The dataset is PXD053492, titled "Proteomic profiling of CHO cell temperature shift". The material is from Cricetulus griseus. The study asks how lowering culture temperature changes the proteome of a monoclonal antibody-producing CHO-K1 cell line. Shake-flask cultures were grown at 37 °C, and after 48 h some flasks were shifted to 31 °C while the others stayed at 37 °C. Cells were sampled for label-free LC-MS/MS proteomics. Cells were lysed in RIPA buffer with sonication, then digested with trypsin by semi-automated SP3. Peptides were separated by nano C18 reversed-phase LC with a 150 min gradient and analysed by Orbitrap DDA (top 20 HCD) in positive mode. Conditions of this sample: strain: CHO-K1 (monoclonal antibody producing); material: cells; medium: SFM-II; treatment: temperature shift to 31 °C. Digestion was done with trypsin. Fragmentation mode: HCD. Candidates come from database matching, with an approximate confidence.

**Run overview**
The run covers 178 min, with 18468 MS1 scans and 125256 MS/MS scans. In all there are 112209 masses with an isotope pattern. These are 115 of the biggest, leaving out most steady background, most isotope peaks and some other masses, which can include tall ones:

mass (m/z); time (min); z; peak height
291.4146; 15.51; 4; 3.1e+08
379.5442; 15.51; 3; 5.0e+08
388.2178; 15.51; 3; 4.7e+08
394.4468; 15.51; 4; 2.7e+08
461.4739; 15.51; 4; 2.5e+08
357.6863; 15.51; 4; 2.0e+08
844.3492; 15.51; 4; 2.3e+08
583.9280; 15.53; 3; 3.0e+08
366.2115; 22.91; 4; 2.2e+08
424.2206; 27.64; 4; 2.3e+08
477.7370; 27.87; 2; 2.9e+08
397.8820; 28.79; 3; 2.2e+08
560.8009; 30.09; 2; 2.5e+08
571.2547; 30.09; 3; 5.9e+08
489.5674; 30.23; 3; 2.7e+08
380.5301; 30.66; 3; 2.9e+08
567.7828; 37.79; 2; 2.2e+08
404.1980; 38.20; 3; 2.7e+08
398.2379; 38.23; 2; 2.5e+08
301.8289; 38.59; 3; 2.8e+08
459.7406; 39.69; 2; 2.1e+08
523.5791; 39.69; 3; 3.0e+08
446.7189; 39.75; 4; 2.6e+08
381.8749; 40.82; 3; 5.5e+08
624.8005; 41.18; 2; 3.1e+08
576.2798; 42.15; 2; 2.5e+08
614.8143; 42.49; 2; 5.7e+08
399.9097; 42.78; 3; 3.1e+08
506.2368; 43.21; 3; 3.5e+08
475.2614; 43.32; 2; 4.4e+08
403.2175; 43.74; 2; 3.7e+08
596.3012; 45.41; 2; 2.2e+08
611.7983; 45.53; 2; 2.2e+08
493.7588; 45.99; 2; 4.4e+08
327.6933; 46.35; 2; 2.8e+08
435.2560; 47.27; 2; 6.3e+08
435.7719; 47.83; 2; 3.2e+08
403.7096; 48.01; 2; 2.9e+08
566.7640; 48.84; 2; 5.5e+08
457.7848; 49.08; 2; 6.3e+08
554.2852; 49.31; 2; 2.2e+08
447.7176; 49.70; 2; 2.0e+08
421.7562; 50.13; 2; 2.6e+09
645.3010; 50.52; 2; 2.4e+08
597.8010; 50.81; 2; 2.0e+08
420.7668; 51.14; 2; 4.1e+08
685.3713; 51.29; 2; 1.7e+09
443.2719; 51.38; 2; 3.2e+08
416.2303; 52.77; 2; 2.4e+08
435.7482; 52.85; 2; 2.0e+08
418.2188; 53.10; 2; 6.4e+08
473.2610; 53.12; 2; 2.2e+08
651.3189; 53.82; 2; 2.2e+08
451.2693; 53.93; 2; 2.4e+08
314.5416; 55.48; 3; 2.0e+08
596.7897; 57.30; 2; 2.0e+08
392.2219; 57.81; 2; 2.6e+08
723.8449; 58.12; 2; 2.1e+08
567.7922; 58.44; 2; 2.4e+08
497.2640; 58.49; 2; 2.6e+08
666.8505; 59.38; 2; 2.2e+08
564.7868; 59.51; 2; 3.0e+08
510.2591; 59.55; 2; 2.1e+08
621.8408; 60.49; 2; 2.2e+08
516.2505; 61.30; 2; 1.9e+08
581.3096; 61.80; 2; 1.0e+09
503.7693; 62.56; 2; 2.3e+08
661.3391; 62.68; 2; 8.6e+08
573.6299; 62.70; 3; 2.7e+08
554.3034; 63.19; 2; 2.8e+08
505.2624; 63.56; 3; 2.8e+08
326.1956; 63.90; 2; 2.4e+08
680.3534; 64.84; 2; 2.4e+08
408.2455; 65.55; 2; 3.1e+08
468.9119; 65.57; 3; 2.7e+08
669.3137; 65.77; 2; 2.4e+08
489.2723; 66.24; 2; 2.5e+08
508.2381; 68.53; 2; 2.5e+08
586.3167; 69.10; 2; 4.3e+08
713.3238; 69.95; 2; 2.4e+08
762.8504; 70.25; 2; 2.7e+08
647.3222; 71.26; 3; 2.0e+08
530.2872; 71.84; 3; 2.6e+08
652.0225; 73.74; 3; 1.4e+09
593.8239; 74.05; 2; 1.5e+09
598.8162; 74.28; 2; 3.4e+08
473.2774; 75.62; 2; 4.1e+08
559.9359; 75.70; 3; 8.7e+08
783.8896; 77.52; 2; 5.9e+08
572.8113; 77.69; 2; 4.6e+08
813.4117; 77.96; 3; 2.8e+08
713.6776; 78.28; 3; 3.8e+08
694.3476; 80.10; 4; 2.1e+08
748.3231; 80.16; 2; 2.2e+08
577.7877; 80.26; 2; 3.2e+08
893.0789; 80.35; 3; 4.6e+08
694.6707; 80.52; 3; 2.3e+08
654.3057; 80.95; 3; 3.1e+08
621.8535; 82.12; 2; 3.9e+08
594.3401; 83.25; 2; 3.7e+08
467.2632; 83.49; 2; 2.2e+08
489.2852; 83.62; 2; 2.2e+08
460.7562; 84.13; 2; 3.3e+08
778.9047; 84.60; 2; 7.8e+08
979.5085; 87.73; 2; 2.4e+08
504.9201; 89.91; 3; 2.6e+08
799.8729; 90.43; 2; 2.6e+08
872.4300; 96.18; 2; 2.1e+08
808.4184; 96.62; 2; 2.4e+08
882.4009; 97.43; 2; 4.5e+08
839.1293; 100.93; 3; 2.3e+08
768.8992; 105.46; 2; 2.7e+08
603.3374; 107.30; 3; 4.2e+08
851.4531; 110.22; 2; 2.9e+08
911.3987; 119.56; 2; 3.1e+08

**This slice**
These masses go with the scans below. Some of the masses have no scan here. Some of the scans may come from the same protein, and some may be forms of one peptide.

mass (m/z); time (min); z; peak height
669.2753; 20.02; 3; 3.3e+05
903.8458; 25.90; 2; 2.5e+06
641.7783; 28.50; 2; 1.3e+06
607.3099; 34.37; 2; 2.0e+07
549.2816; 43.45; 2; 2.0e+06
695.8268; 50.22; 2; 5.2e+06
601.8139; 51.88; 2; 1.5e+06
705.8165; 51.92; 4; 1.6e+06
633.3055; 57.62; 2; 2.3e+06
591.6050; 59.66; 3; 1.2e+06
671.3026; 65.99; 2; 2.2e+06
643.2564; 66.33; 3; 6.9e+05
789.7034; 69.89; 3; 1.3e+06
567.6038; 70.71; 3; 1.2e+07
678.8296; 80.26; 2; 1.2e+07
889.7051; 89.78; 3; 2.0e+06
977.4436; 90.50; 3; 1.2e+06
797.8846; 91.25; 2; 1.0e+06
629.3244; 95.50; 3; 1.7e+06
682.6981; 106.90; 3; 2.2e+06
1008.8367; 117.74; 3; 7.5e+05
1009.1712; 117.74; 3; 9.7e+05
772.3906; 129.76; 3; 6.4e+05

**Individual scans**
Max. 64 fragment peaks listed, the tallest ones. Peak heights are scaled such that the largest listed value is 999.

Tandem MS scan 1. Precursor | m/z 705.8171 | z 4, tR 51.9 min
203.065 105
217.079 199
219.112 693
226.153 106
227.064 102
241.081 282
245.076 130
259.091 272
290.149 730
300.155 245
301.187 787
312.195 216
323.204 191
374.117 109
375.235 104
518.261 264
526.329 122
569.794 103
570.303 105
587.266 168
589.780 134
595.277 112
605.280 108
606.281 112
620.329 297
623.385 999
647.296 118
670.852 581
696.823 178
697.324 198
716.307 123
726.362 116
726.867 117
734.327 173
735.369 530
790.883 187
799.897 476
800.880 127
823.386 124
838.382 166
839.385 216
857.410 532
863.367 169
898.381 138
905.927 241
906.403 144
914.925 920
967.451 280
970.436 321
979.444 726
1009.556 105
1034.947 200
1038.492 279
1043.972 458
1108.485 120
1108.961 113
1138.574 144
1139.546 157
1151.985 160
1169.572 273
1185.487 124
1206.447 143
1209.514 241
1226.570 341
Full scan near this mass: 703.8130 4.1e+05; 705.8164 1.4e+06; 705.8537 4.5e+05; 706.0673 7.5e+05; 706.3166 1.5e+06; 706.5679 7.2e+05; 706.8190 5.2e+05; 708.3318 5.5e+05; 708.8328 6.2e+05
Ranking:
  FAALDSEEEDDEETTEEKEPPKPGK: almost certain, 99%
Peak assignments: [(301.19, "y3"), (526.33, "y5"), (623.39, "y6"), (312.20, "y6++"), (1009.56, "y9"), (620.33, "y11++"), (670.85, "y12++"), (735.37, "y13++"), (799.90, "y14++"), (857.41, "y15++"), (914.93, "y16++"), (979.44, "y17++"), (1043.97, "y18++"), (1108.49, "y19++"), (1151.99, "y20++"), (1209.51, "y21++"), (219.11, "b2"), (290.15, "b3"), (518.26, "b5"), (734.33, "b7"), (863.37, "b8"), (726.36, "y13-H2O++"), (726.87, "y13-NH3++"), (790.88, "y14-H2O++"), (905.93, "y16-H2O++"), (906.40, "y16-NH3++"), (970.44, "y17-H2O++"), (1034.95, "y18-H2O++"), (203.07, "internal DS"), (217.08, "internal SE"), (226.15, "internal PK"), (227.06, "internal ED-H2O"), (241.08, "internal EE-H2O"), (245.08, "internal ED"), (259.09, "internal EE"), (300.16, "internal ALD"), (323.20, "internal PPK"), (374.12, "internal EED")]

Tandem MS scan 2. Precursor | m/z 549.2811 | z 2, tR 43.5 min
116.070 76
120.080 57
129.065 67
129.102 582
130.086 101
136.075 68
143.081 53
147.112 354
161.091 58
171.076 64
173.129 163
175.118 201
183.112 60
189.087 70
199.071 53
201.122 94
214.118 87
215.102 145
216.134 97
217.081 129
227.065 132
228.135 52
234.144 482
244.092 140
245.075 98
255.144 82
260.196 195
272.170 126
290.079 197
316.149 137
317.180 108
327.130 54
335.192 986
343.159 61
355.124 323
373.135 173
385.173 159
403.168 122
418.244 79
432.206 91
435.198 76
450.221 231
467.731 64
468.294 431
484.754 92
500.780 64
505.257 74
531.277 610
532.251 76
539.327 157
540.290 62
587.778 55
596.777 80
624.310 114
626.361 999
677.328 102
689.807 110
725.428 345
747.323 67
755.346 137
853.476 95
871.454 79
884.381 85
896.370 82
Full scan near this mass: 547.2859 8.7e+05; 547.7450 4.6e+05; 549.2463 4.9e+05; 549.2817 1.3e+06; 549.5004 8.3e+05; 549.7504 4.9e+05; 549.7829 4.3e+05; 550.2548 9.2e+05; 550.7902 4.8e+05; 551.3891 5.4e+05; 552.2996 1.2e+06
Ranking:
  EDQVSAPVPR: almost certain, 99%
Peak assignments: [(175.12, "y1"), (272.17, "y2"), (468.29, "y4"), (539.33, "y5"), (626.36, "y6"), (725.43, "y7"), (853.48, "y8"), (484.75, "y9++"), (245.08, "b2"), (373.14, "b3"), (255.14, "y2-NH3"), (418.24, "y8-H2O++"), (227.07, "b2-H2O"), (355.12, "b3-H2O"), (217.08, "a2"), (343.16, "internal DQV")]

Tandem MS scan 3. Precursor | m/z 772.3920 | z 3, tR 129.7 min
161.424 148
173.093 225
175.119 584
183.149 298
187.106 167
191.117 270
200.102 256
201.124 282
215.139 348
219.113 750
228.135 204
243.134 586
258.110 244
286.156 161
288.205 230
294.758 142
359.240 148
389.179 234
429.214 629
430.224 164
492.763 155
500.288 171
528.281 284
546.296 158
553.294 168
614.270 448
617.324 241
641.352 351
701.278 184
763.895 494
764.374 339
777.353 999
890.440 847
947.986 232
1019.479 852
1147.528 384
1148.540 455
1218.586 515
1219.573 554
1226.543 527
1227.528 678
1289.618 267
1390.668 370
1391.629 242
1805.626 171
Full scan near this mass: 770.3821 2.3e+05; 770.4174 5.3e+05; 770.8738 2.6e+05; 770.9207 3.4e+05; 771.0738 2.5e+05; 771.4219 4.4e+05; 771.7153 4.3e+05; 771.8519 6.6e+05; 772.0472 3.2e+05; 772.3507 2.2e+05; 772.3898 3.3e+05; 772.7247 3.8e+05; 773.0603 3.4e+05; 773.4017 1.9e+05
Ranking:
  LEWVLGNITAAQELC[+57.0215]EEALR: almost certain, 99%
Peak assignments: [(175.12, "y1"), (288.21, "y2"), (359.24, "y3"), (617.32, "y5"), (777.35, "y6"), (389.18, "y6++"), (890.44, "y7"), (1019.48, "y8"), (1147.53, "y9"), (1218.59, "y10"), (1289.62, "y11"), (1390.67, "y12"), (243.13, "b2"), (429.21, "b3"), (528.28, "b4"), (215.14, "a2"), (500.29, "a4"), (173.09, "internal TA"), (200.10, "internal AQ"), (228.14, "internal NI"), (258.11, "internal QE"), (286.16, "internal WV"), (1148.54, "y9 isotope")]

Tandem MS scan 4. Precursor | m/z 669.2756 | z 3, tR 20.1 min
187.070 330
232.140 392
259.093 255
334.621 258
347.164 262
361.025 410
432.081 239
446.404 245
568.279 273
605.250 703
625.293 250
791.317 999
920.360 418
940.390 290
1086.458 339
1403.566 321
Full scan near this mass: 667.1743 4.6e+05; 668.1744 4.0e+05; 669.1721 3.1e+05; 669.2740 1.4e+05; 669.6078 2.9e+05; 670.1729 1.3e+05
Ranking:
  AKNAEQGEEEEGEEEDGR: highly likely, 90%
Peak assignments: [(232.14, "y2"), (347.16, "y3"), (605.25, "y5"), (791.32, "y7"), (920.36, "y8"), (1086.46, "b10"), (625.29, "b6-NH3"), (940.39, "b9-NH3"), (187.07, "internal GE"), (259.09, "internal EE")]

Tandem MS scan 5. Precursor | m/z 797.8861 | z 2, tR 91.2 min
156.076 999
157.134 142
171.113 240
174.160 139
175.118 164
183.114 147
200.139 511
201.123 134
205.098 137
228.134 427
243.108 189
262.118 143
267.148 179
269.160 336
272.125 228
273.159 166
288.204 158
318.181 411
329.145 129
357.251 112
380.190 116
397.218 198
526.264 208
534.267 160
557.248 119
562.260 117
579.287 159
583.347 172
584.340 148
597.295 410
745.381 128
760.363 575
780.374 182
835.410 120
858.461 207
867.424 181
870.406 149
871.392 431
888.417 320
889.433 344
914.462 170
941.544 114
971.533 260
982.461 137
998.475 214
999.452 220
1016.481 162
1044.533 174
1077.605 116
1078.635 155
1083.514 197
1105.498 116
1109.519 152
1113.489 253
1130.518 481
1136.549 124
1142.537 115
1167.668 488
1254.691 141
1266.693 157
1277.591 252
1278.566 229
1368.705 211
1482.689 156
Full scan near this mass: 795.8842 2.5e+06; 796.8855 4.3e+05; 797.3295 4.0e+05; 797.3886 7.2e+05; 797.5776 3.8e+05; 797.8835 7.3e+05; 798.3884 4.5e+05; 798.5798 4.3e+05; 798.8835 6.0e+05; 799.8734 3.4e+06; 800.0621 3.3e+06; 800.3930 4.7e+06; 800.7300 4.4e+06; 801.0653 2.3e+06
Ranking:
  IGFFNQQYAEQLH: almost certain, 99%
Peak assignments: [(156.08, "y1"), (269.16, "y2"), (397.22, "y3"), (526.26, "y4"), (597.30, "y5"), (760.36, "y6"), (888.42, "y7"), (1016.48, "y8"), (1130.52, "y9"), (1277.59, "y10"), (171.11, "b2"), (318.18, "b3"), (579.29, "b5"), (835.41, "b7"), (998.48, "b8"), (380.19, "y3-NH3"), (870.41, "y7-H2O"), (871.39, "y7-NH3"), (999.45, "y8-NH3"), (1113.49, "y9-NH3"), (557.25, "y9-NH3++"), (562.26, "b5-NH3"), (205.10, "internal GF"), (243.11, "internal NQ"), (262.12, "internal FN"), (329.15, "internal AEQ")]

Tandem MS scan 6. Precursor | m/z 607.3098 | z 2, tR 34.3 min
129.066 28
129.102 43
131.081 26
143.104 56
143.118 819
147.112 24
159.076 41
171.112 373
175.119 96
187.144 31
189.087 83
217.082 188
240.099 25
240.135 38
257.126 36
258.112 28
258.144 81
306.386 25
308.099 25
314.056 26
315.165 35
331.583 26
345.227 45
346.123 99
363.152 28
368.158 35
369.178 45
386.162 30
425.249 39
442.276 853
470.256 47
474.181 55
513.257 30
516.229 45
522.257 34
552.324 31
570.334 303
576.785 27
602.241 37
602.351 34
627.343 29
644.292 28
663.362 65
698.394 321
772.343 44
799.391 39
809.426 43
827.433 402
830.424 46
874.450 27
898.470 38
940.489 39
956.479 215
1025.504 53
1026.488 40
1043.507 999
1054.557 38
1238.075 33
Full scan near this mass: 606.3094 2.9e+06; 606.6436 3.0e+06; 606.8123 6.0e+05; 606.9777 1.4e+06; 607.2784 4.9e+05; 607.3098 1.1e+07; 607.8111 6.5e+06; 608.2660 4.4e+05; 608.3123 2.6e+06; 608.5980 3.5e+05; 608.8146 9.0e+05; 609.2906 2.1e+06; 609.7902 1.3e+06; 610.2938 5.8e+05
Ranking:
  AVSEEQQPGLR: almost certain, 99%
Peak assignments: [(175.12, "y1"), (345.23, "y3"), (442.28, "y4"), (570.33, "y5"), (698.39, "y6"), (827.43, "y7"), (956.48, "y8"), (1043.51, "y9"), (522.26, "y9++"), (171.11, "b2"), (258.14, "b3"), (516.23, "b5"), (644.29, "b6"), (772.34, "b7"), (425.25, "y4-NH3"), (809.43, "y7-H2O"), (1025.50, "y9-H2O"), (1026.49, "y9-NH3"), (513.26, "y9-H2O++"), (240.14, "b3-H2O"), (369.18, "b4-H2O"), (143.12, "a2"), (189.09, "internal SE-CO"), (217.08, "internal SE"), (257.13, "internal QQ"), (346.12, "internal SEE"), (474.18, "internal SEEQ")]

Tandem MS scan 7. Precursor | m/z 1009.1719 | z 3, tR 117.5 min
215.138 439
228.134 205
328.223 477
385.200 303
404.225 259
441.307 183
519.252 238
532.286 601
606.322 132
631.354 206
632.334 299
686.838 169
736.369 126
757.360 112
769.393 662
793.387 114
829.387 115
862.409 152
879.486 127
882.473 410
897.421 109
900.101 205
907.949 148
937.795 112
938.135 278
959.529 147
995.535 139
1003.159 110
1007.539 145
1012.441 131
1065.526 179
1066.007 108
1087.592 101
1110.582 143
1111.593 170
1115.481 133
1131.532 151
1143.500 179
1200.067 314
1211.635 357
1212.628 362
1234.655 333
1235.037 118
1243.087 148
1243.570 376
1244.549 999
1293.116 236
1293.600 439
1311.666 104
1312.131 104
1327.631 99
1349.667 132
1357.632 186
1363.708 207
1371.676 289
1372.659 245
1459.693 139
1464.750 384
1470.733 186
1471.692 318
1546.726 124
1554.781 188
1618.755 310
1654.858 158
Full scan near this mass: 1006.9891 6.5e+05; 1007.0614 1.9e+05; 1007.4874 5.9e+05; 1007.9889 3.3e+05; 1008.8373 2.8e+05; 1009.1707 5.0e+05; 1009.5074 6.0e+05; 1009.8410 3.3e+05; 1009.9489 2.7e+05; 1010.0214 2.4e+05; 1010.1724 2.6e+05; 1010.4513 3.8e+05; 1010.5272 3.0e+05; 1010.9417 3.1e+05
Ranking:
  TLLIVSHDQ[+0.9840]GFLDDVC[+57.0215]TDIIHLDTQR: about even, 45%
  TLLIVSHDQGFLDDVC[+57.0215]TDIIHLDTQR picked at isotope +1: less likely, 35%
  another sequence or form: less likely, 20%
Either deamidation, or the instrument picked a heavier isotope.
Peak assignments (top candidate): [(404.23, "y3"), (519.25, "y4"), (632.33, "y5"), (769.39, "y6"), (385.20, "y6++"), (882.47, "y7"), (1110.58, "y9"), (1211.64, "y10"), (606.32, "y10++"), (1371.68, "y11"), (1470.73, "y12"), (793.39, "y13++"), (1131.53, "y19++"), (1200.07, "y20++"), (1243.57, "y21++"), (1293.12, "y22++"), (1349.67, "y23++"), (900.10, "y23+++"), (937.80, "y24+++"), (215.14, "b2"), (328.22, "b3"), (441.31, "b4"), (879.49, "b8"), (1212.63, "b11"), (1654.86, "b15"), (907.95, "b16++"), (1311.67, "b23++"), (1235.04, "y21-NH3++"), (1003.16, "prec-H2O+++"), (938.14, "y24+++ isotope"), (1111.59, "y9 isotope")]

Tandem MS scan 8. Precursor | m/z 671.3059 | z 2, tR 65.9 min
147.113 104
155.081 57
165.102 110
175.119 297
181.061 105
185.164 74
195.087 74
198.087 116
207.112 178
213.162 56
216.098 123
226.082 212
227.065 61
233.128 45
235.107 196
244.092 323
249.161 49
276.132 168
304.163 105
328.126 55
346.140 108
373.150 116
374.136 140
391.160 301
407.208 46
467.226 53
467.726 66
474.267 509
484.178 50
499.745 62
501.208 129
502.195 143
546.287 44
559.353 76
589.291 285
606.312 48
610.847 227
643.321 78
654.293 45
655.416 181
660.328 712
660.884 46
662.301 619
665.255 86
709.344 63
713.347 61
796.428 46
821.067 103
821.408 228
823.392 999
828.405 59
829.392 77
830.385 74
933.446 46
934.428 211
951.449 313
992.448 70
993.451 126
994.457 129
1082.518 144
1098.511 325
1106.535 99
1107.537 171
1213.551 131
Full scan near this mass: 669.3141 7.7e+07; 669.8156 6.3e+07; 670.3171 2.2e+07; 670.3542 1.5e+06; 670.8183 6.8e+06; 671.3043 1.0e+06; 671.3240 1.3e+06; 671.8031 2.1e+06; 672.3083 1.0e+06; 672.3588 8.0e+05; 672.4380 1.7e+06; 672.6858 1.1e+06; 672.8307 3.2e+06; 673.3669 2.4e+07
Ranking:
  QDFQYADGLER: almost certain, 99%
Peak assignments: [(175.12, "y1"), (304.16, "y2"), (474.27, "y4"), (589.29, "y5"), (660.33, "y6"), (823.39, "y7"), (951.45, "y8"), (1098.51, "y9"), (1213.55, "y10"), (244.09, "b2"), (391.16, "b3"), (933.45, "y8-H2O"), (934.43, "y8-NH3"), (467.23, "y8-H2O++"), (226.08, "b2-H2O"), (227.07, "b2-NH3"), (373.15, "b3-H2O"), (374.14, "b3-NH3"), (501.21, "b4-H2O"), (502.20, "b4-NH3"), (665.26, "b5-NH3"), (216.10, "a2"), (662.30, "prec-H2O++"), (207.11, "internal YA-CO"), (235.11, "internal YA"), (276.13, "internal FQ")]

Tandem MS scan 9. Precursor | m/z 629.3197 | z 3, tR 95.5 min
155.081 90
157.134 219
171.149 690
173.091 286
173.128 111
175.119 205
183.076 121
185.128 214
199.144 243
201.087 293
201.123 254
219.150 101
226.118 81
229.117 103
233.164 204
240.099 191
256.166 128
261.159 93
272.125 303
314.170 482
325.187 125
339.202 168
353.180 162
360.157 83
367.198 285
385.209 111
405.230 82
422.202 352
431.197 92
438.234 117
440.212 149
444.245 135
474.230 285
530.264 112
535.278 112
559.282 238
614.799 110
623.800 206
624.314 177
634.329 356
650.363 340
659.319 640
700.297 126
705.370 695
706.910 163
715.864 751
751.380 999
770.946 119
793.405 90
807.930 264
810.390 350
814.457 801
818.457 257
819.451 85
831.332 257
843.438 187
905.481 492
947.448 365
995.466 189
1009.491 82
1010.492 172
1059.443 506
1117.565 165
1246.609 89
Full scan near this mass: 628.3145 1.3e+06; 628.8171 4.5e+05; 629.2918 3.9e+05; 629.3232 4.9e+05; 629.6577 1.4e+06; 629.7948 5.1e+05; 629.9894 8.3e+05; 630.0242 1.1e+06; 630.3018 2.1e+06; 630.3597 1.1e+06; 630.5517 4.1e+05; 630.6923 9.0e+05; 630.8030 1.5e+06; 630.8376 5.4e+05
Ranking:
  EAALALAEGLHC[+57.0215]GSALFR: almost certain, 99%
Peak assignments: [(175.12, "y1"), (650.36, "y6"), (810.39, "y7"), (947.45, "y8"), (474.23, "y8++"), (1117.57, "y10"), (559.28, "y10++"), (1246.61, "y11"), (623.80, "y11++"), (659.32, "y12++"), (715.86, "y13++"), (751.38, "y14++"), (807.93, "y15++"), (843.44, "y16++"), (201.09, "b2"), (272.13, "b3"), (385.21, "b4"), (614.80, "y11-H2O++"), (183.08, "b2-H2O"), (367.20, "b4-H2O"), (438.23, "b5-H2O"), (173.09, "a2"), (157.13, "internal AL-CO"), (185.13, "internal AL"), (233.16, "internal LF-CO"), (256.17, "internal AAL"), (261.16, "internal LF"), (314.17, "internal LAE")]

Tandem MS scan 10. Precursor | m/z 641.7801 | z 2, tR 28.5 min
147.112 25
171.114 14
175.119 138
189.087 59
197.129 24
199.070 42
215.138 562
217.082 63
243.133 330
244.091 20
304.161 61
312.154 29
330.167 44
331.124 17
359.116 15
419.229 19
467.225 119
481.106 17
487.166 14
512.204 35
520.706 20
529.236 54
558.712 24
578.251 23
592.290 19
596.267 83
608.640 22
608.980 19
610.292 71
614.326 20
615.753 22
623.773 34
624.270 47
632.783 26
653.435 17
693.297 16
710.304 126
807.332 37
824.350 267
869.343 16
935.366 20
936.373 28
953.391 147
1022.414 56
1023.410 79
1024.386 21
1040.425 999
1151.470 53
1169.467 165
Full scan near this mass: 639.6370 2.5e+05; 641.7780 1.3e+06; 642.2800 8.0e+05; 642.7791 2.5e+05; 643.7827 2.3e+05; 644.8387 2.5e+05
Ranking:
  LESENNEYER: almost certain, 99%
Peak assignments: [(175.12, "y1"), (304.16, "y2"), (467.23, "y3"), (596.27, "y4"), (710.30, "y5"), (824.35, "y6"), (953.39, "y7"), (1040.43, "y8"), (1169.47, "y9"), (243.13, "b2"), (330.17, "b3"), (578.25, "y4-H2O"), (936.37, "y7-NH3"), (1022.41, "y8-H2O"), (512.20, "y8-NH3++"), (312.15, "b3-H2O"), (215.14, "a2"), (189.09, "internal ES-CO"), (199.07, "internal ES-H2O"), (217.08, "internal ES"), (244.09, "internal EN"), (331.12, "internal SEN")]

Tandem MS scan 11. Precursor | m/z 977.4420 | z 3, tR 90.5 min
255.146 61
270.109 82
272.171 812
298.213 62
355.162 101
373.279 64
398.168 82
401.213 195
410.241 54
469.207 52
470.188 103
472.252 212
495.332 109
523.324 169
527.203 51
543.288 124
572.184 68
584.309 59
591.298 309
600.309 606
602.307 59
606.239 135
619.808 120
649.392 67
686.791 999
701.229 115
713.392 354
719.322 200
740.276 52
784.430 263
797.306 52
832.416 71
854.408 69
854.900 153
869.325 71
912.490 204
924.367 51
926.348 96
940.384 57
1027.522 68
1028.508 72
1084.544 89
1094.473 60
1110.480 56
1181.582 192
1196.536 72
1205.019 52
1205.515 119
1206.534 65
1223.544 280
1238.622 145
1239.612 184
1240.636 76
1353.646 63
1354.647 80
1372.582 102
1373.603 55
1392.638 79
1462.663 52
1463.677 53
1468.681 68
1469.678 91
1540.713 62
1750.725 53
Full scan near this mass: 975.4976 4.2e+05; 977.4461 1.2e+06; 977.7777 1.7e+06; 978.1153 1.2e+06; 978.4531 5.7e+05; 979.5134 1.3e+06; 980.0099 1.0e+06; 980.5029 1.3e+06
Ranking:
  ALLGPAPEDDDEPAADDGPGDQALGAAEPR: almost certain, 99%
Peak assignments: [(272.17, "y2"), (401.21, "y3"), (472.25, "y4"), (543.29, "y5"), (600.31, "y6"), (713.39, "y7"), (784.43, "y8"), (912.49, "y9"), (1027.52, "y10"), (1084.54, "y11"), (1181.58, "y12"), (591.30, "y12++"), (1238.62, "y13"), (619.81, "y13++"), (1353.65, "y14"), (1468.68, "y15"), (854.41, "y18++"), (1373.60, "y28++"), (298.21, "b3"), (523.32, "b6"), (1223.54, "b12"), (1462.66, "b15"), (255.15, "y2-NH3"), (1205.52, "b12-H2O"), (495.33, "a6"), (270.11, "internal DGP"), (355.16, "internal PAAD"), (398.17, "internal PGDQ"), (469.21, "internal PGDQA"), (470.19, "internal PAADD"), (572.18, "internal PEDDD"), (701.23, "internal PEDDDE"), (1354.65, "y14 isotope"), (1463.68, "b15 isotope"), (1469.68, "y15 isotope")]

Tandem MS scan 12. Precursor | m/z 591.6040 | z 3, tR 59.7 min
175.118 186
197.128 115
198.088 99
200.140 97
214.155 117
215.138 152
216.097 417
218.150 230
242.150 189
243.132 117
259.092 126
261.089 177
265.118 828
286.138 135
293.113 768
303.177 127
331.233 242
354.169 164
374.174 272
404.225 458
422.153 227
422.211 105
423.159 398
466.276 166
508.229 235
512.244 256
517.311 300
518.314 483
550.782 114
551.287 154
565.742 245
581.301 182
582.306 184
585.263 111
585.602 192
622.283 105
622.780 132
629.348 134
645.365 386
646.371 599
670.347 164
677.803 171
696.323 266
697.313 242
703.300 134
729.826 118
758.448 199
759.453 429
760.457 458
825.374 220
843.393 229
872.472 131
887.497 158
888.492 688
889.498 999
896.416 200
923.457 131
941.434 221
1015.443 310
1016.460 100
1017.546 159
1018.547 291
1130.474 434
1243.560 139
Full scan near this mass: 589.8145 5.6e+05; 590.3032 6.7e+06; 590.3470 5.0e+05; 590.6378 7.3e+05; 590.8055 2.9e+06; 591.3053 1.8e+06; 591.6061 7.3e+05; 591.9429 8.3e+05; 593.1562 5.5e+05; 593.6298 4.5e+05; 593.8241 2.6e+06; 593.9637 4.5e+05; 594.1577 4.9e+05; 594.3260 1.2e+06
Ranking:
  QSVSQIDGDFDDYKR: almost certain, 99%
Peak assignments: [(175.12, "y1"), (466.28, "y3"), (581.30, "y4"), (696.32, "y5"), (843.39, "y6"), (1015.44, "y8"), (508.23, "y8++"), (1130.47, "y9"), (565.74, "y9++"), (1243.56, "y10"), (622.28, "y10++"), (729.83, "y12++"), (216.10, "b2"), (825.37, "y6-H2O"), (677.80, "y11-NH3++"), (198.09, "b2-H2O"), (512.24, "b5-H2O"), (585.60, "prec-H2O+++"), (286.14, "internal IDG"), (622.78, "y10++ isotope")]

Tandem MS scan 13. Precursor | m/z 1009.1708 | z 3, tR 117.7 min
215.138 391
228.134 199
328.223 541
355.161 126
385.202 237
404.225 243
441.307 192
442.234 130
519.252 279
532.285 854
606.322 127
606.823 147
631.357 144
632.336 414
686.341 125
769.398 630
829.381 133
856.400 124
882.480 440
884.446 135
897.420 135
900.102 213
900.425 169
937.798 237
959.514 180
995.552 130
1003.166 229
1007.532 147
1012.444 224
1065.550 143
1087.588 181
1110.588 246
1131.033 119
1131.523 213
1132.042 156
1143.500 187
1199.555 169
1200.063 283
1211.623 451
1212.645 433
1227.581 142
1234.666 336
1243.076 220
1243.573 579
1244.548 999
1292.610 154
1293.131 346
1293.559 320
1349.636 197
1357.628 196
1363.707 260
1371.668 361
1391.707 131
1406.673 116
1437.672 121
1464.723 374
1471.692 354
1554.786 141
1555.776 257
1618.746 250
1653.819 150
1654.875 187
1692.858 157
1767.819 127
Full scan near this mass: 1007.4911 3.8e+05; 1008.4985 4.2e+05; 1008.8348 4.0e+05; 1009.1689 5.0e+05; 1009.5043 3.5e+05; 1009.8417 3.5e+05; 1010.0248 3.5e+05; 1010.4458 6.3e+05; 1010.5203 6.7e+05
Ranking:
  TLLIVSHDQGFLDDVC[+57.0215]TDIIHLDTQR picked at isotope +1: highly likely, 85%
  another sequence or form: less likely, 15%
Peak assignments: [(404.23, "y3"), (519.25, "y4"), (632.34, "y5"), (769.40, "y6"), (385.20, "y6++"), (882.48, "y7"), (995.55, "y8"), (1110.59, "y9"), (1371.67, "y11"), (686.34, "y11++"), (1131.03, "y19++"), (1199.56, "y20++"), (1243.08, "y21++"), (1292.61, "y22++"), (215.14, "b2"), (328.22, "b3"), (441.31, "b4"), (606.32, "b11++"), (1554.79, "b14"), (1003.17, "prec-NH3+++"), (606.82, "b11++ isotope"), (1200.06, "y20++ isotope"), (1243.57, "y21++ isotope"), (1555.78, "b14 isotope")]

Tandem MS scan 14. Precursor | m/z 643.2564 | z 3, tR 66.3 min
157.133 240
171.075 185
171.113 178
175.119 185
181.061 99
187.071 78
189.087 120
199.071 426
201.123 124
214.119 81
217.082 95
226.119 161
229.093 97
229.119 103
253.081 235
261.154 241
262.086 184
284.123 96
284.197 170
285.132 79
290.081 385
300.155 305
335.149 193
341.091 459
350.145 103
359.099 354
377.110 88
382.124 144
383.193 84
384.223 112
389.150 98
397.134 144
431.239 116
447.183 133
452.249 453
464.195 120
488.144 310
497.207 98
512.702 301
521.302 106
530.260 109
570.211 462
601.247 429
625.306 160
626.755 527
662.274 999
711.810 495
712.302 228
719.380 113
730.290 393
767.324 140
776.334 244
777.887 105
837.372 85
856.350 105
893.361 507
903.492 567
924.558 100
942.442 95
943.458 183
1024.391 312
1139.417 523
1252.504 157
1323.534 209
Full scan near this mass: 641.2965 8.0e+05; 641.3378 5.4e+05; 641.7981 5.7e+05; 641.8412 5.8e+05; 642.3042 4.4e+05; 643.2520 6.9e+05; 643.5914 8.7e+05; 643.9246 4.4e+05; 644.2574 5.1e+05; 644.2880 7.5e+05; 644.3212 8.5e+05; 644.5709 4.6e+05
Ranking:
  ESC[+57.0215]EVALDMYEHEC[+57.0215]R: almost certain, 99%
Peak assignments: [(175.12, "y1"), (335.15, "y2"), (464.20, "y3"), (601.25, "y4"), (730.29, "y5"), (893.36, "y6"), (447.18, "y6++"), (1024.39, "y7"), (512.70, "y7++"), (1139.42, "y8"), (570.21, "y8++"), (1252.50, "y9"), (626.76, "y9++"), (1323.53, "y10"), (662.27, "y10++"), (711.81, "y11++"), (776.33, "y12++"), (856.35, "y13++"), (217.08, "b2"), (377.11, "b3"), (767.32, "y12-H2O++"), (199.07, "b2-H2O"), (359.10, "b3-H2O"), (488.14, "b4-H2O"), (189.09, "a2"), (171.11, "internal VA"), (201.12, "internal EV-CO"), (229.12, "internal EV"), (262.09, "internal C[+57.0215]E-CO"), (284.20, "internal VAL"), (290.08, "internal C[+57.0215]E"), (300.16, "internal EVA"), (389.15, "internal C[+57.0215]EV")]

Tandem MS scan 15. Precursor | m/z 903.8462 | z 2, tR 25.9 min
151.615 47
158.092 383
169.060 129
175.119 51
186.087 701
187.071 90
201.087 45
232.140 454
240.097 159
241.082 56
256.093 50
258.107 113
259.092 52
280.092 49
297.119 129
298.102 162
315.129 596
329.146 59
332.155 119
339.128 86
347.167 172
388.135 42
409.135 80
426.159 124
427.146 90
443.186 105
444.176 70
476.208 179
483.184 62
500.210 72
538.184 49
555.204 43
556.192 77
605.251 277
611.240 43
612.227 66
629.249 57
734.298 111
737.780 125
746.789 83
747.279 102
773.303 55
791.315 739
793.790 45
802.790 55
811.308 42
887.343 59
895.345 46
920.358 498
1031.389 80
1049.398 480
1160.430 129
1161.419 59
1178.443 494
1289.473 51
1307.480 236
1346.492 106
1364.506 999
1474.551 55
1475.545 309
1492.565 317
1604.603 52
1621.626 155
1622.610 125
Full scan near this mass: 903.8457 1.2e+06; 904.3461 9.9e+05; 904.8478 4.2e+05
Compared with scan 4, this peptide measures about 199.13 Da lighter. Recurring here: that scan's y2, y3, y5, y7 and y8. Moved by the same mass: scan 4's b10 to 887.34 (b8 here).
Ranking:
  NAEQGEEEEGEEEDGR: almost certain, 99%
Peak assignments: [(175.12, "y1"), (232.14, "y2"), (347.17, "y3"), (476.21, "y4"), (605.25, "y5"), (734.30, "y6"), (791.32, "y7"), (920.36, "y8"), (1049.40, "y9"), (1178.44, "y10"), (1307.48, "y11"), (1364.51, "y12"), (1492.57, "y13"), (746.79, "y13++"), (811.31, "y14++"), (186.09, "b2"), (315.13, "b3"), (443.19, "b4"), (500.21, "b5"), (629.25, "b6"), (887.34, "b8"), (773.30, "y7-H2O"), (1031.39, "y9-H2O"), (1160.43, "y10-H2O"), (1161.42, "y10-NH3"), (1289.47, "y11-H2O"), (1346.49, "y12-H2O"), (1474.55, "y13-H2O"), (1475.55, "y13-NH3"), (737.78, "y13-H2O++"), (802.79, "y14-NH3++"), (169.06, "b2-NH3"), (297.12, "b3-H2O"), (298.10, "b3-NH3"), (426.16, "b4-NH3"), (483.18, "b5-NH3"), (611.24, "b6-H2O"), (612.23, "b6-NH3"), (158.09, "a2"), (187.07, "internal GE"), (201.09, "internal AE"), (240.10, "internal EQ-H2O"), (241.08, "internal EE-H2O"), (258.11, "internal EQ"), (259.09, "internal EE"), (329.15, "internal AEQ"), (388.14, "internal EEE")]

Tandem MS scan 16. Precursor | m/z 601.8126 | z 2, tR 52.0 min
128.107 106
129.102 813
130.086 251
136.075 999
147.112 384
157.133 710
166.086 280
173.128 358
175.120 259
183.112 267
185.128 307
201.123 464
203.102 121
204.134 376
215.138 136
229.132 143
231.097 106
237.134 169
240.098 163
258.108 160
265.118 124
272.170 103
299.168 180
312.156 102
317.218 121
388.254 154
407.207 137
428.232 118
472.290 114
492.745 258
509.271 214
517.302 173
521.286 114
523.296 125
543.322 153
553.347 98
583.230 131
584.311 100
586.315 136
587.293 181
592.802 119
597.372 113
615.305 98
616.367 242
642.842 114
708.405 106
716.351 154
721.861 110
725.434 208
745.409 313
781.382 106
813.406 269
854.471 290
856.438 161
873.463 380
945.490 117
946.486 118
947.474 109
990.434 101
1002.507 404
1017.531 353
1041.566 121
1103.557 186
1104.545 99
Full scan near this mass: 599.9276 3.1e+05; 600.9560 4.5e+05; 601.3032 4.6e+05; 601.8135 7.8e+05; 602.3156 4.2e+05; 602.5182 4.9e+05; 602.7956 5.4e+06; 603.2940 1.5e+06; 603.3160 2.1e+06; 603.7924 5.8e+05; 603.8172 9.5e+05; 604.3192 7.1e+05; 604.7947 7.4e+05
Ranking:
  VTEQEVEAIGK: almost certain, 99%
Peak assignments: [(147.11, "y1"), (204.13, "y2"), (317.22, "y3"), (388.25, "y4"), (517.30, "y5"), (616.37, "y6"), (745.41, "y7"), (873.46, "y8"), (1002.51, "y9"), (1103.56, "y10"), (201.12, "b2"), (129.10, "y1-H2O"), (130.09, "y1-NH3"), (856.44, "y8-NH3"), (428.23, "y8-H2O++"), (492.75, "y9-H2O++"), (183.11, "b2-H2O"), (312.16, "b3-H2O"), (173.13, "a2"), (592.80, "prec-H2O++")]

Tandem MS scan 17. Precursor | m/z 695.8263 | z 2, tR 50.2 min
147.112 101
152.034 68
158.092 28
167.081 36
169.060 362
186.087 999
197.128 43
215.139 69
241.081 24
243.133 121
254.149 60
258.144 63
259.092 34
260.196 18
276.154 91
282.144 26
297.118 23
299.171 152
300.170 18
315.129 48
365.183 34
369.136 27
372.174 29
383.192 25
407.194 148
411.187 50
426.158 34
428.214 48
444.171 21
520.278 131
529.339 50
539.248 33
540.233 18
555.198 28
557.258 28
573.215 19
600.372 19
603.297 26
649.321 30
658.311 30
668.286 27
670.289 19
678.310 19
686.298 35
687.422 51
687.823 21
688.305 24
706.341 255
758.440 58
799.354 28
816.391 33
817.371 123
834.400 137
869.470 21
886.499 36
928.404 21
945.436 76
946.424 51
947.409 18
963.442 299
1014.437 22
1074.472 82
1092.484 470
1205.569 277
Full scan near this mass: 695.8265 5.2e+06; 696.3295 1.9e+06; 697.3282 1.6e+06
Ranking:
  GQIEEQGELMEK: almost certain, 99%
Peak assignments: [(147.11, "y1"), (276.15, "y2"), (407.19, "y3"), (520.28, "y4"), (649.32, "y5"), (706.34, "y6"), (834.40, "y7"), (963.44, "y8"), (1092.48, "y9"), (1205.57, "y10"), (186.09, "b2"), (299.17, "b3"), (428.21, "b4"), (557.26, "b5"), (258.14, "y2-H2O"), (816.39, "y7-H2O"), (817.37, "y7-NH3"), (945.44, "y8-H2O"), (946.42, "y8-NH3"), (1074.47, "y9-H2O"), (658.31, "y11-H2O++"), (169.06, "b2-NH3"), (282.14, "b3-NH3"), (411.19, "b4-NH3"), (539.25, "b5-H2O"), (540.23, "b5-NH3"), (668.29, "b6-NH3"), (158.09, "a2"), (215.14, "internal IE-CO"), (241.08, "internal EE-H2O"), (243.13, "internal IE"), (259.09, "internal EE"), (297.12, "internal EQG-H2O"), (315.13, "internal EQG"), (372.17, "internal IEE"), (444.17, "internal EEQG")]

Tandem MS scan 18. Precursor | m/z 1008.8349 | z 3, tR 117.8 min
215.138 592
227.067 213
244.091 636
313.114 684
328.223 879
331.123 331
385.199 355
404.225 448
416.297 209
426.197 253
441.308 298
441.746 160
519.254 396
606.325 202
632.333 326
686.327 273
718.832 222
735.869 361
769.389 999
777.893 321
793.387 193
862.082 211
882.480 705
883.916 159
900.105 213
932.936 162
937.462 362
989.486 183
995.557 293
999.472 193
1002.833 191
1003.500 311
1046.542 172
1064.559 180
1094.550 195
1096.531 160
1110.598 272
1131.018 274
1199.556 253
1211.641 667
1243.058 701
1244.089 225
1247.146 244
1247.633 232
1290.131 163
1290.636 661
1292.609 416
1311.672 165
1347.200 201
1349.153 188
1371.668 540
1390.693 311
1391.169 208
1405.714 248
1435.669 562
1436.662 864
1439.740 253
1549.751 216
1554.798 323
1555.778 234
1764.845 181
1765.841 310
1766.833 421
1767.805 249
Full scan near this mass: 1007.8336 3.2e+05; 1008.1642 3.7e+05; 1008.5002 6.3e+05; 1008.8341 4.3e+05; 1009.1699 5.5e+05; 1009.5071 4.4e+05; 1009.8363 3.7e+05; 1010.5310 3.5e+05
Ranking:
  TLLIVSHDQGFLDDVC[+57.0215]TDIIHLDTQR: almost certain, 99%
Peak assignments: [(404.23, "y3"), (519.25, "y4"), (632.33, "y5"), (769.39, "y6"), (385.20, "y6++"), (882.48, "y7"), (441.75, "y7++"), (995.56, "y8"), (1110.60, "y9"), (1371.67, "y11"), (686.33, "y11++"), (735.87, "y12++"), (793.39, "y13++"), (1131.02, "y19++"), (1199.56, "y20++"), (1243.06, "y21++"), (1292.61, "y22++"), (1349.15, "y23++"), (1405.71, "y24++"), (937.46, "y24+++"), (215.14, "b2"), (328.22, "b3"), (441.31, "b4"), (1064.56, "b10"), (1211.64, "b11"), (606.33, "b11++"), (1439.74, "b13"), (1554.80, "b14"), (777.89, "b14++"), (1002.83, "prec-H2O+++"), (244.09, "internal DQ")]

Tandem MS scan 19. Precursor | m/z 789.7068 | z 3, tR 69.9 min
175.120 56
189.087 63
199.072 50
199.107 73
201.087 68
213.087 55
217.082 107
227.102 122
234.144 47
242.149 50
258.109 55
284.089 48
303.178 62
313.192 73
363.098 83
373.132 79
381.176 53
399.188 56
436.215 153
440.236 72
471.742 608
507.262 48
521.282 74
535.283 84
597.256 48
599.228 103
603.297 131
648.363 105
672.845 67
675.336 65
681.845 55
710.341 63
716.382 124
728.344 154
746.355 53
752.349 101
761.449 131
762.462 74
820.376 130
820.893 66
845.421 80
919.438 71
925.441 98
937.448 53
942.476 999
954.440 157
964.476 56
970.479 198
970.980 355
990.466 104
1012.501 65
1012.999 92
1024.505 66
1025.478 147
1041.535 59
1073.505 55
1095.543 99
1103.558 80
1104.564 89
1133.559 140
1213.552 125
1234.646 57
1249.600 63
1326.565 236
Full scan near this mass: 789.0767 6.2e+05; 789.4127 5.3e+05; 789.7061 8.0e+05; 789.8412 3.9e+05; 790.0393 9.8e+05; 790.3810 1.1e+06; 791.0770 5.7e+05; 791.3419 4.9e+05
Ranking:
  IPATEDTPEAEGDVPELYHQR: almost certain, 99%
Peak assignments: [(175.12, "y1"), (303.18, "y2"), (440.24, "y3"), (603.30, "y4"), (716.38, "y5"), (845.42, "y6"), (942.48, "y7"), (471.74, "y7++"), (1041.54, "y8"), (521.28, "y8++"), (728.34, "b7"), (954.44, "b9"), (1025.48, "b10"), (1326.57, "b13"), (925.44, "y7-NH3"), (710.34, "b7-H2O"), (189.09, "internal DT-CO"), (199.07, "internal DT-H2O"), (199.11, "internal TP"), (201.09, "internal EA"), (217.08, "internal DT"), (227.10, "internal PE"), (258.11, "internal AEG"), (373.13, "internal AEGD"), (399.19, "internal PATE"), (599.23, "internal PEAEGD")]

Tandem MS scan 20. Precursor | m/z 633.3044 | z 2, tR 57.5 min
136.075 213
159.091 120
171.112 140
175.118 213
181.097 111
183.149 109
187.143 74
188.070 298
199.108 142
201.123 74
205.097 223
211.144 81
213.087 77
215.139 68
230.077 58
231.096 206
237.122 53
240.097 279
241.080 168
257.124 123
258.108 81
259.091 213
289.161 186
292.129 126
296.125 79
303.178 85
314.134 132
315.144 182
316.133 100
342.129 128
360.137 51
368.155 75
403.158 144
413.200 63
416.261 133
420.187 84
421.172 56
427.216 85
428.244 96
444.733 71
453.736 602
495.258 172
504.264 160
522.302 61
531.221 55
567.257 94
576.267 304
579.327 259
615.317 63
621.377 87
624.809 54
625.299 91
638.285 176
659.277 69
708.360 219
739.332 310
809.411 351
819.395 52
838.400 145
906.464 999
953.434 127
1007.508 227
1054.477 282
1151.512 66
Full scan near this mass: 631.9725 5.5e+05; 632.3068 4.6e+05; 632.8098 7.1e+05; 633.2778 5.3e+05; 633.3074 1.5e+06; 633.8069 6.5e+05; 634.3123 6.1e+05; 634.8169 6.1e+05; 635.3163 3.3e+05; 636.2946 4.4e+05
Ranking:
  EETPTEYLQR: almost certain, 99%
Peak assignments: [(175.12, "y1"), (303.18, "y2"), (416.26, "y3"), (579.33, "y4"), (708.36, "y5"), (809.41, "y6"), (906.46, "y7"), (453.74, "y7++"), (1007.51, "y8"), (504.26, "y8++"), (259.09, "b2"), (360.14, "b3"), (444.73, "y7-H2O++"), (495.26, "y8-H2O++"), (241.08, "b2-H2O"), (342.13, "b3-H2O"), (231.10, "a2"), (171.11, "internal TP-CO"), (181.10, "internal TP-H2O"), (199.11, "internal TP"), (136.08, "immonium Y")]

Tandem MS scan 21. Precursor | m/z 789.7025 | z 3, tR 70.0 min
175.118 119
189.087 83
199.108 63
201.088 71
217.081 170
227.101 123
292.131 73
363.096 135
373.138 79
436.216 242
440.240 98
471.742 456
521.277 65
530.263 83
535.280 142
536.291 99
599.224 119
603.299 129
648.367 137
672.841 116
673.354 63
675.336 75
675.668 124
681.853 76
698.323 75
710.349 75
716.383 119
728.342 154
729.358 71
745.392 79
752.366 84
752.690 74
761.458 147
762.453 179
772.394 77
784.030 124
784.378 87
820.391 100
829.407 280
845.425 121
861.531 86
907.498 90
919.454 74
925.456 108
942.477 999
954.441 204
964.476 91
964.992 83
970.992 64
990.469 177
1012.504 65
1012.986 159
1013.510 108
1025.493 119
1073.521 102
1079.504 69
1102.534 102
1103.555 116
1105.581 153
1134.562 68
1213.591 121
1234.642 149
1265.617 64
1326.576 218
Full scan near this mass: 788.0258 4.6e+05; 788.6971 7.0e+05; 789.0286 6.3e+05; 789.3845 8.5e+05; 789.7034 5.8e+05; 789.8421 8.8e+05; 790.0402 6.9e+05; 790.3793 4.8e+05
Same precursor as scan 19 and at about the same time. The peaks in common include scan 19's y1, y3, y4, y5, y6, y7, y7++ and y8++.
Ranking:
  IPATEDTPEAEGDVPELYHQR: almost certain, 99%
Peak assignments: [(175.12, "y1"), (440.24, "y3"), (603.30, "y4"), (716.38, "y5"), (845.43, "y6"), (942.48, "y7"), (471.74, "y7++"), (521.28, "y8++"), (1213.59, "y10"), (820.39, "y14++"), (728.34, "b7"), (954.44, "b9"), (1326.58, "b13"), (925.46, "y7-NH3"), (784.03, "prec-NH3+++"), (189.09, "internal DT-CO"), (199.11, "internal TP"), (201.09, "internal EA"), (217.08, "internal DT"), (227.10, "internal PE"), (373.14, "internal AEGD")]

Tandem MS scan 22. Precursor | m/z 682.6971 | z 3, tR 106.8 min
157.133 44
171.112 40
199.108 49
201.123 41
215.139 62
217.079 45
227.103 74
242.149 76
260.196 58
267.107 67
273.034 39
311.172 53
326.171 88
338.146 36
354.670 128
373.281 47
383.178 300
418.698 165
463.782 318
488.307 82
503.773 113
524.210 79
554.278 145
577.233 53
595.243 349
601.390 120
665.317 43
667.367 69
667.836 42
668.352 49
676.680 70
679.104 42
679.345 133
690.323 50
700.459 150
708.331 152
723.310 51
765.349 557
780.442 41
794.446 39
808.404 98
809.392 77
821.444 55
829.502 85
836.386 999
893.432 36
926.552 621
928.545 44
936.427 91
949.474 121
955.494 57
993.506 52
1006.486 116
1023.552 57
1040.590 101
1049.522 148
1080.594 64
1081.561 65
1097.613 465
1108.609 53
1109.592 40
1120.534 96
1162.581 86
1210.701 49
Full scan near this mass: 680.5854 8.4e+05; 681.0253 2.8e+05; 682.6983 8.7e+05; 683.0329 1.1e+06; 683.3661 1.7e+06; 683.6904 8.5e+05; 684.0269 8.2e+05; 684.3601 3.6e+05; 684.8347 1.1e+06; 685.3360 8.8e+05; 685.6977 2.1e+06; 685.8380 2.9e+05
Ranking:
  HEAGEALGAIGNPEVLDLLK: almost certain, 99%
Peak assignments: [(260.20, "y2"), (373.28, "y3"), (488.31, "y4"), (601.39, "y5"), (700.46, "y6"), (829.50, "y7"), (926.55, "y8"), (463.78, "y8++"), (1040.59, "y9"), (1097.61, "y10"), (1210.70, "y11"), (267.11, "b2"), (338.15, "b3"), (524.21, "b5"), (595.24, "b6"), (708.33, "b7"), (354.67, "b7++"), (765.35, "b8"), (383.18, "b8++"), (836.39, "b9"), (418.70, "b9++"), (949.47, "b10"), (1006.49, "b11"), (1120.53, "b12"), (1080.59, "y10-NH3"), (577.23, "b6-H2O"), (690.32, "b7-H2O"), (171.11, "internal LG"), (199.11, "internal PE-CO"), (227.10, "internal PE"), (242.15, "internal ALG"), (326.17, "internal PEV"), (554.28, "internal PEVLD"), (667.37, "internal PEVLDL")]

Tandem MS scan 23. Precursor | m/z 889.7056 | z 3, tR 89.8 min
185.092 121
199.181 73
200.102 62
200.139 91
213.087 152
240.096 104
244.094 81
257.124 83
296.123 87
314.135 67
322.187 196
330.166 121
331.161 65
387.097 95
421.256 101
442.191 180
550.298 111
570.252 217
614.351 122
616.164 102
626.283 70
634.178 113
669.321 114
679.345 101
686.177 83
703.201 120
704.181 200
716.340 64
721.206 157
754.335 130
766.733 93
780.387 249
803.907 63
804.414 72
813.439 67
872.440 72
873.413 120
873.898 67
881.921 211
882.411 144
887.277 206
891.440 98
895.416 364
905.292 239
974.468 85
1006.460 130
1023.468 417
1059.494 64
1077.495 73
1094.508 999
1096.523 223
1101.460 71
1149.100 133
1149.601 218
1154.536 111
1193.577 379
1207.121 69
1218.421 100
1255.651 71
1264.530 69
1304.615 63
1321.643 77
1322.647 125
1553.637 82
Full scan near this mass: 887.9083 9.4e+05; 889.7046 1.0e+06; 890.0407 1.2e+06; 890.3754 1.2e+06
Ranking:
  QDC[+57.0215]DDSPSPSEQQVAQDTEEVFR: almost certain, 99%
Peak assignments: [(322.19, "y2"), (421.26, "y3"), (550.30, "y4"), (679.35, "y5"), (780.39, "y6"), (895.42, "y7"), (1023.47, "y8"), (1094.51, "y9"), (1193.58, "y10"), (1321.64, "y11"), (881.92, "y15++"), (244.09, "b2"), (634.18, "b5"), (721.21, "b6"), (905.29, "b8"), (1218.42, "b11"), (1006.46, "y8-NH3"), (1077.50, "y9-NH3"), (1304.62, "y11-NH3"), (716.34, "y12-H2O++"), (873.41, "y15-NH3++"), (387.10, "b3-NH3"), (616.16, "b5-H2O"), (703.20, "b6-H2O"), (704.18, "b6-NH3"), (887.28, "b8-H2O"), (185.09, "internal SP"), (200.10, "internal AQ"), (257.12, "internal QQ"), (296.12, "internal PSE-H2O"), (314.14, "internal PSE"), (442.19, "internal PSEQ"), (570.25, "internal PSEQQ"), (669.32, "internal PSEQQV")]

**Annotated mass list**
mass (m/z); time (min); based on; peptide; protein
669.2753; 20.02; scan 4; AKNAEQGEEEEGEEEDGR; Abcf1
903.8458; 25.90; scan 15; NAEQGEEEEGEEEDGR; Abcf1
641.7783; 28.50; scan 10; LESENNEYER; Pre-mRNA-processing factor 6 (A0A8C2MW44)
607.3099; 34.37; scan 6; AVSEEQQPGLR; Abcf1
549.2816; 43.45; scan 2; EDQVSAPVPR; Abcf1
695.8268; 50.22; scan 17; GQIEEQGELMEK; Pre-mRNA-processing factor 6 (A0A8C2MW44)
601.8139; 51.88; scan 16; VTEQEVEAIGK; Dohh
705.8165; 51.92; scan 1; FAALDSEEEDDEETTEEKEPPKPGK; Abcf1
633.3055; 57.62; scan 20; EETPTEYLQR; Abcf1
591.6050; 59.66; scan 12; QSVSQIDGDFDDYKR; Abcf1
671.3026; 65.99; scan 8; QDFQYADGLER; Dohh
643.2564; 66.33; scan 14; ESC[+57.0215]EVALDMYEHEC[+57.0215]R; Dohh
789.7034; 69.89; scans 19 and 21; IPATEDTPEAEGDVPELYHQR; Kifbp
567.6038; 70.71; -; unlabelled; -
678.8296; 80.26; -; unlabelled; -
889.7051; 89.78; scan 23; QDC[+57.0215]DDSPSPSEQQVAQDTEEVFR; Bak1
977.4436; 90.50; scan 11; ALLGPAPEDDDEPAADDGPGDQALGAAEPR; Kifbp
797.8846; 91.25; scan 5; IGFFNQQYAEQLH; Abcf1
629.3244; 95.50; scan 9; EAALALAEGLHC[+57.0215]GSALFR; Dohh
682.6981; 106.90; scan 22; HEAGEALGAIGNPEVLDLLK; Dohh
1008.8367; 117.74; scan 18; TLLIVSHDQGFLDDVC[+57.0215]TDIIHLDTQR; Abcf1
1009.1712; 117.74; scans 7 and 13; TLLIVSHDQGFLDDVC[+57.0215]TDIIHLDTQR picked at isotope +1; Abcf1
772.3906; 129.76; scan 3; LEWVLGNITAAQELC[+57.0215]EEALR; Pre-mRNA-processing factor 6 (A0A8C2MW44)

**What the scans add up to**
- Scans 1, 2, 4, 5, 6, 12, 13, 15, 18 and 20: 9 peptides of ATP-binding cassette sub-family F member 1 (Abcf1, A0A9J7J6T0). These scans cover residues 112-121, 166-176, 195-219, 224-241, 498-523, 688-700, 702-711 and 813-827 of its 843 residues. Scan 7 may belong here too.
- Scans 3, 10 and 17: 3 peptides of Pre-mRNA-processing factor 6 (LOC100767706, A0A8C2MW44). These scans cover residues 651-660, 684-703 and 716-727 of its 941 residues.
- Scans 8, 9, 14, 16 and 22: 5 peptides of Deoxyhypusine hydroxylase (Dohh, A0A3L7HHJ9). These scans cover residues 2-12, 89-108, 190-207 and 272-297 of its 302 residues.
- Scans 11, 19 and 21: 2 peptides of KIF-binding protein (Kifbp, A0A3L7IP50). These scans cover residues 48-77 and 282-302 of its 617 residues.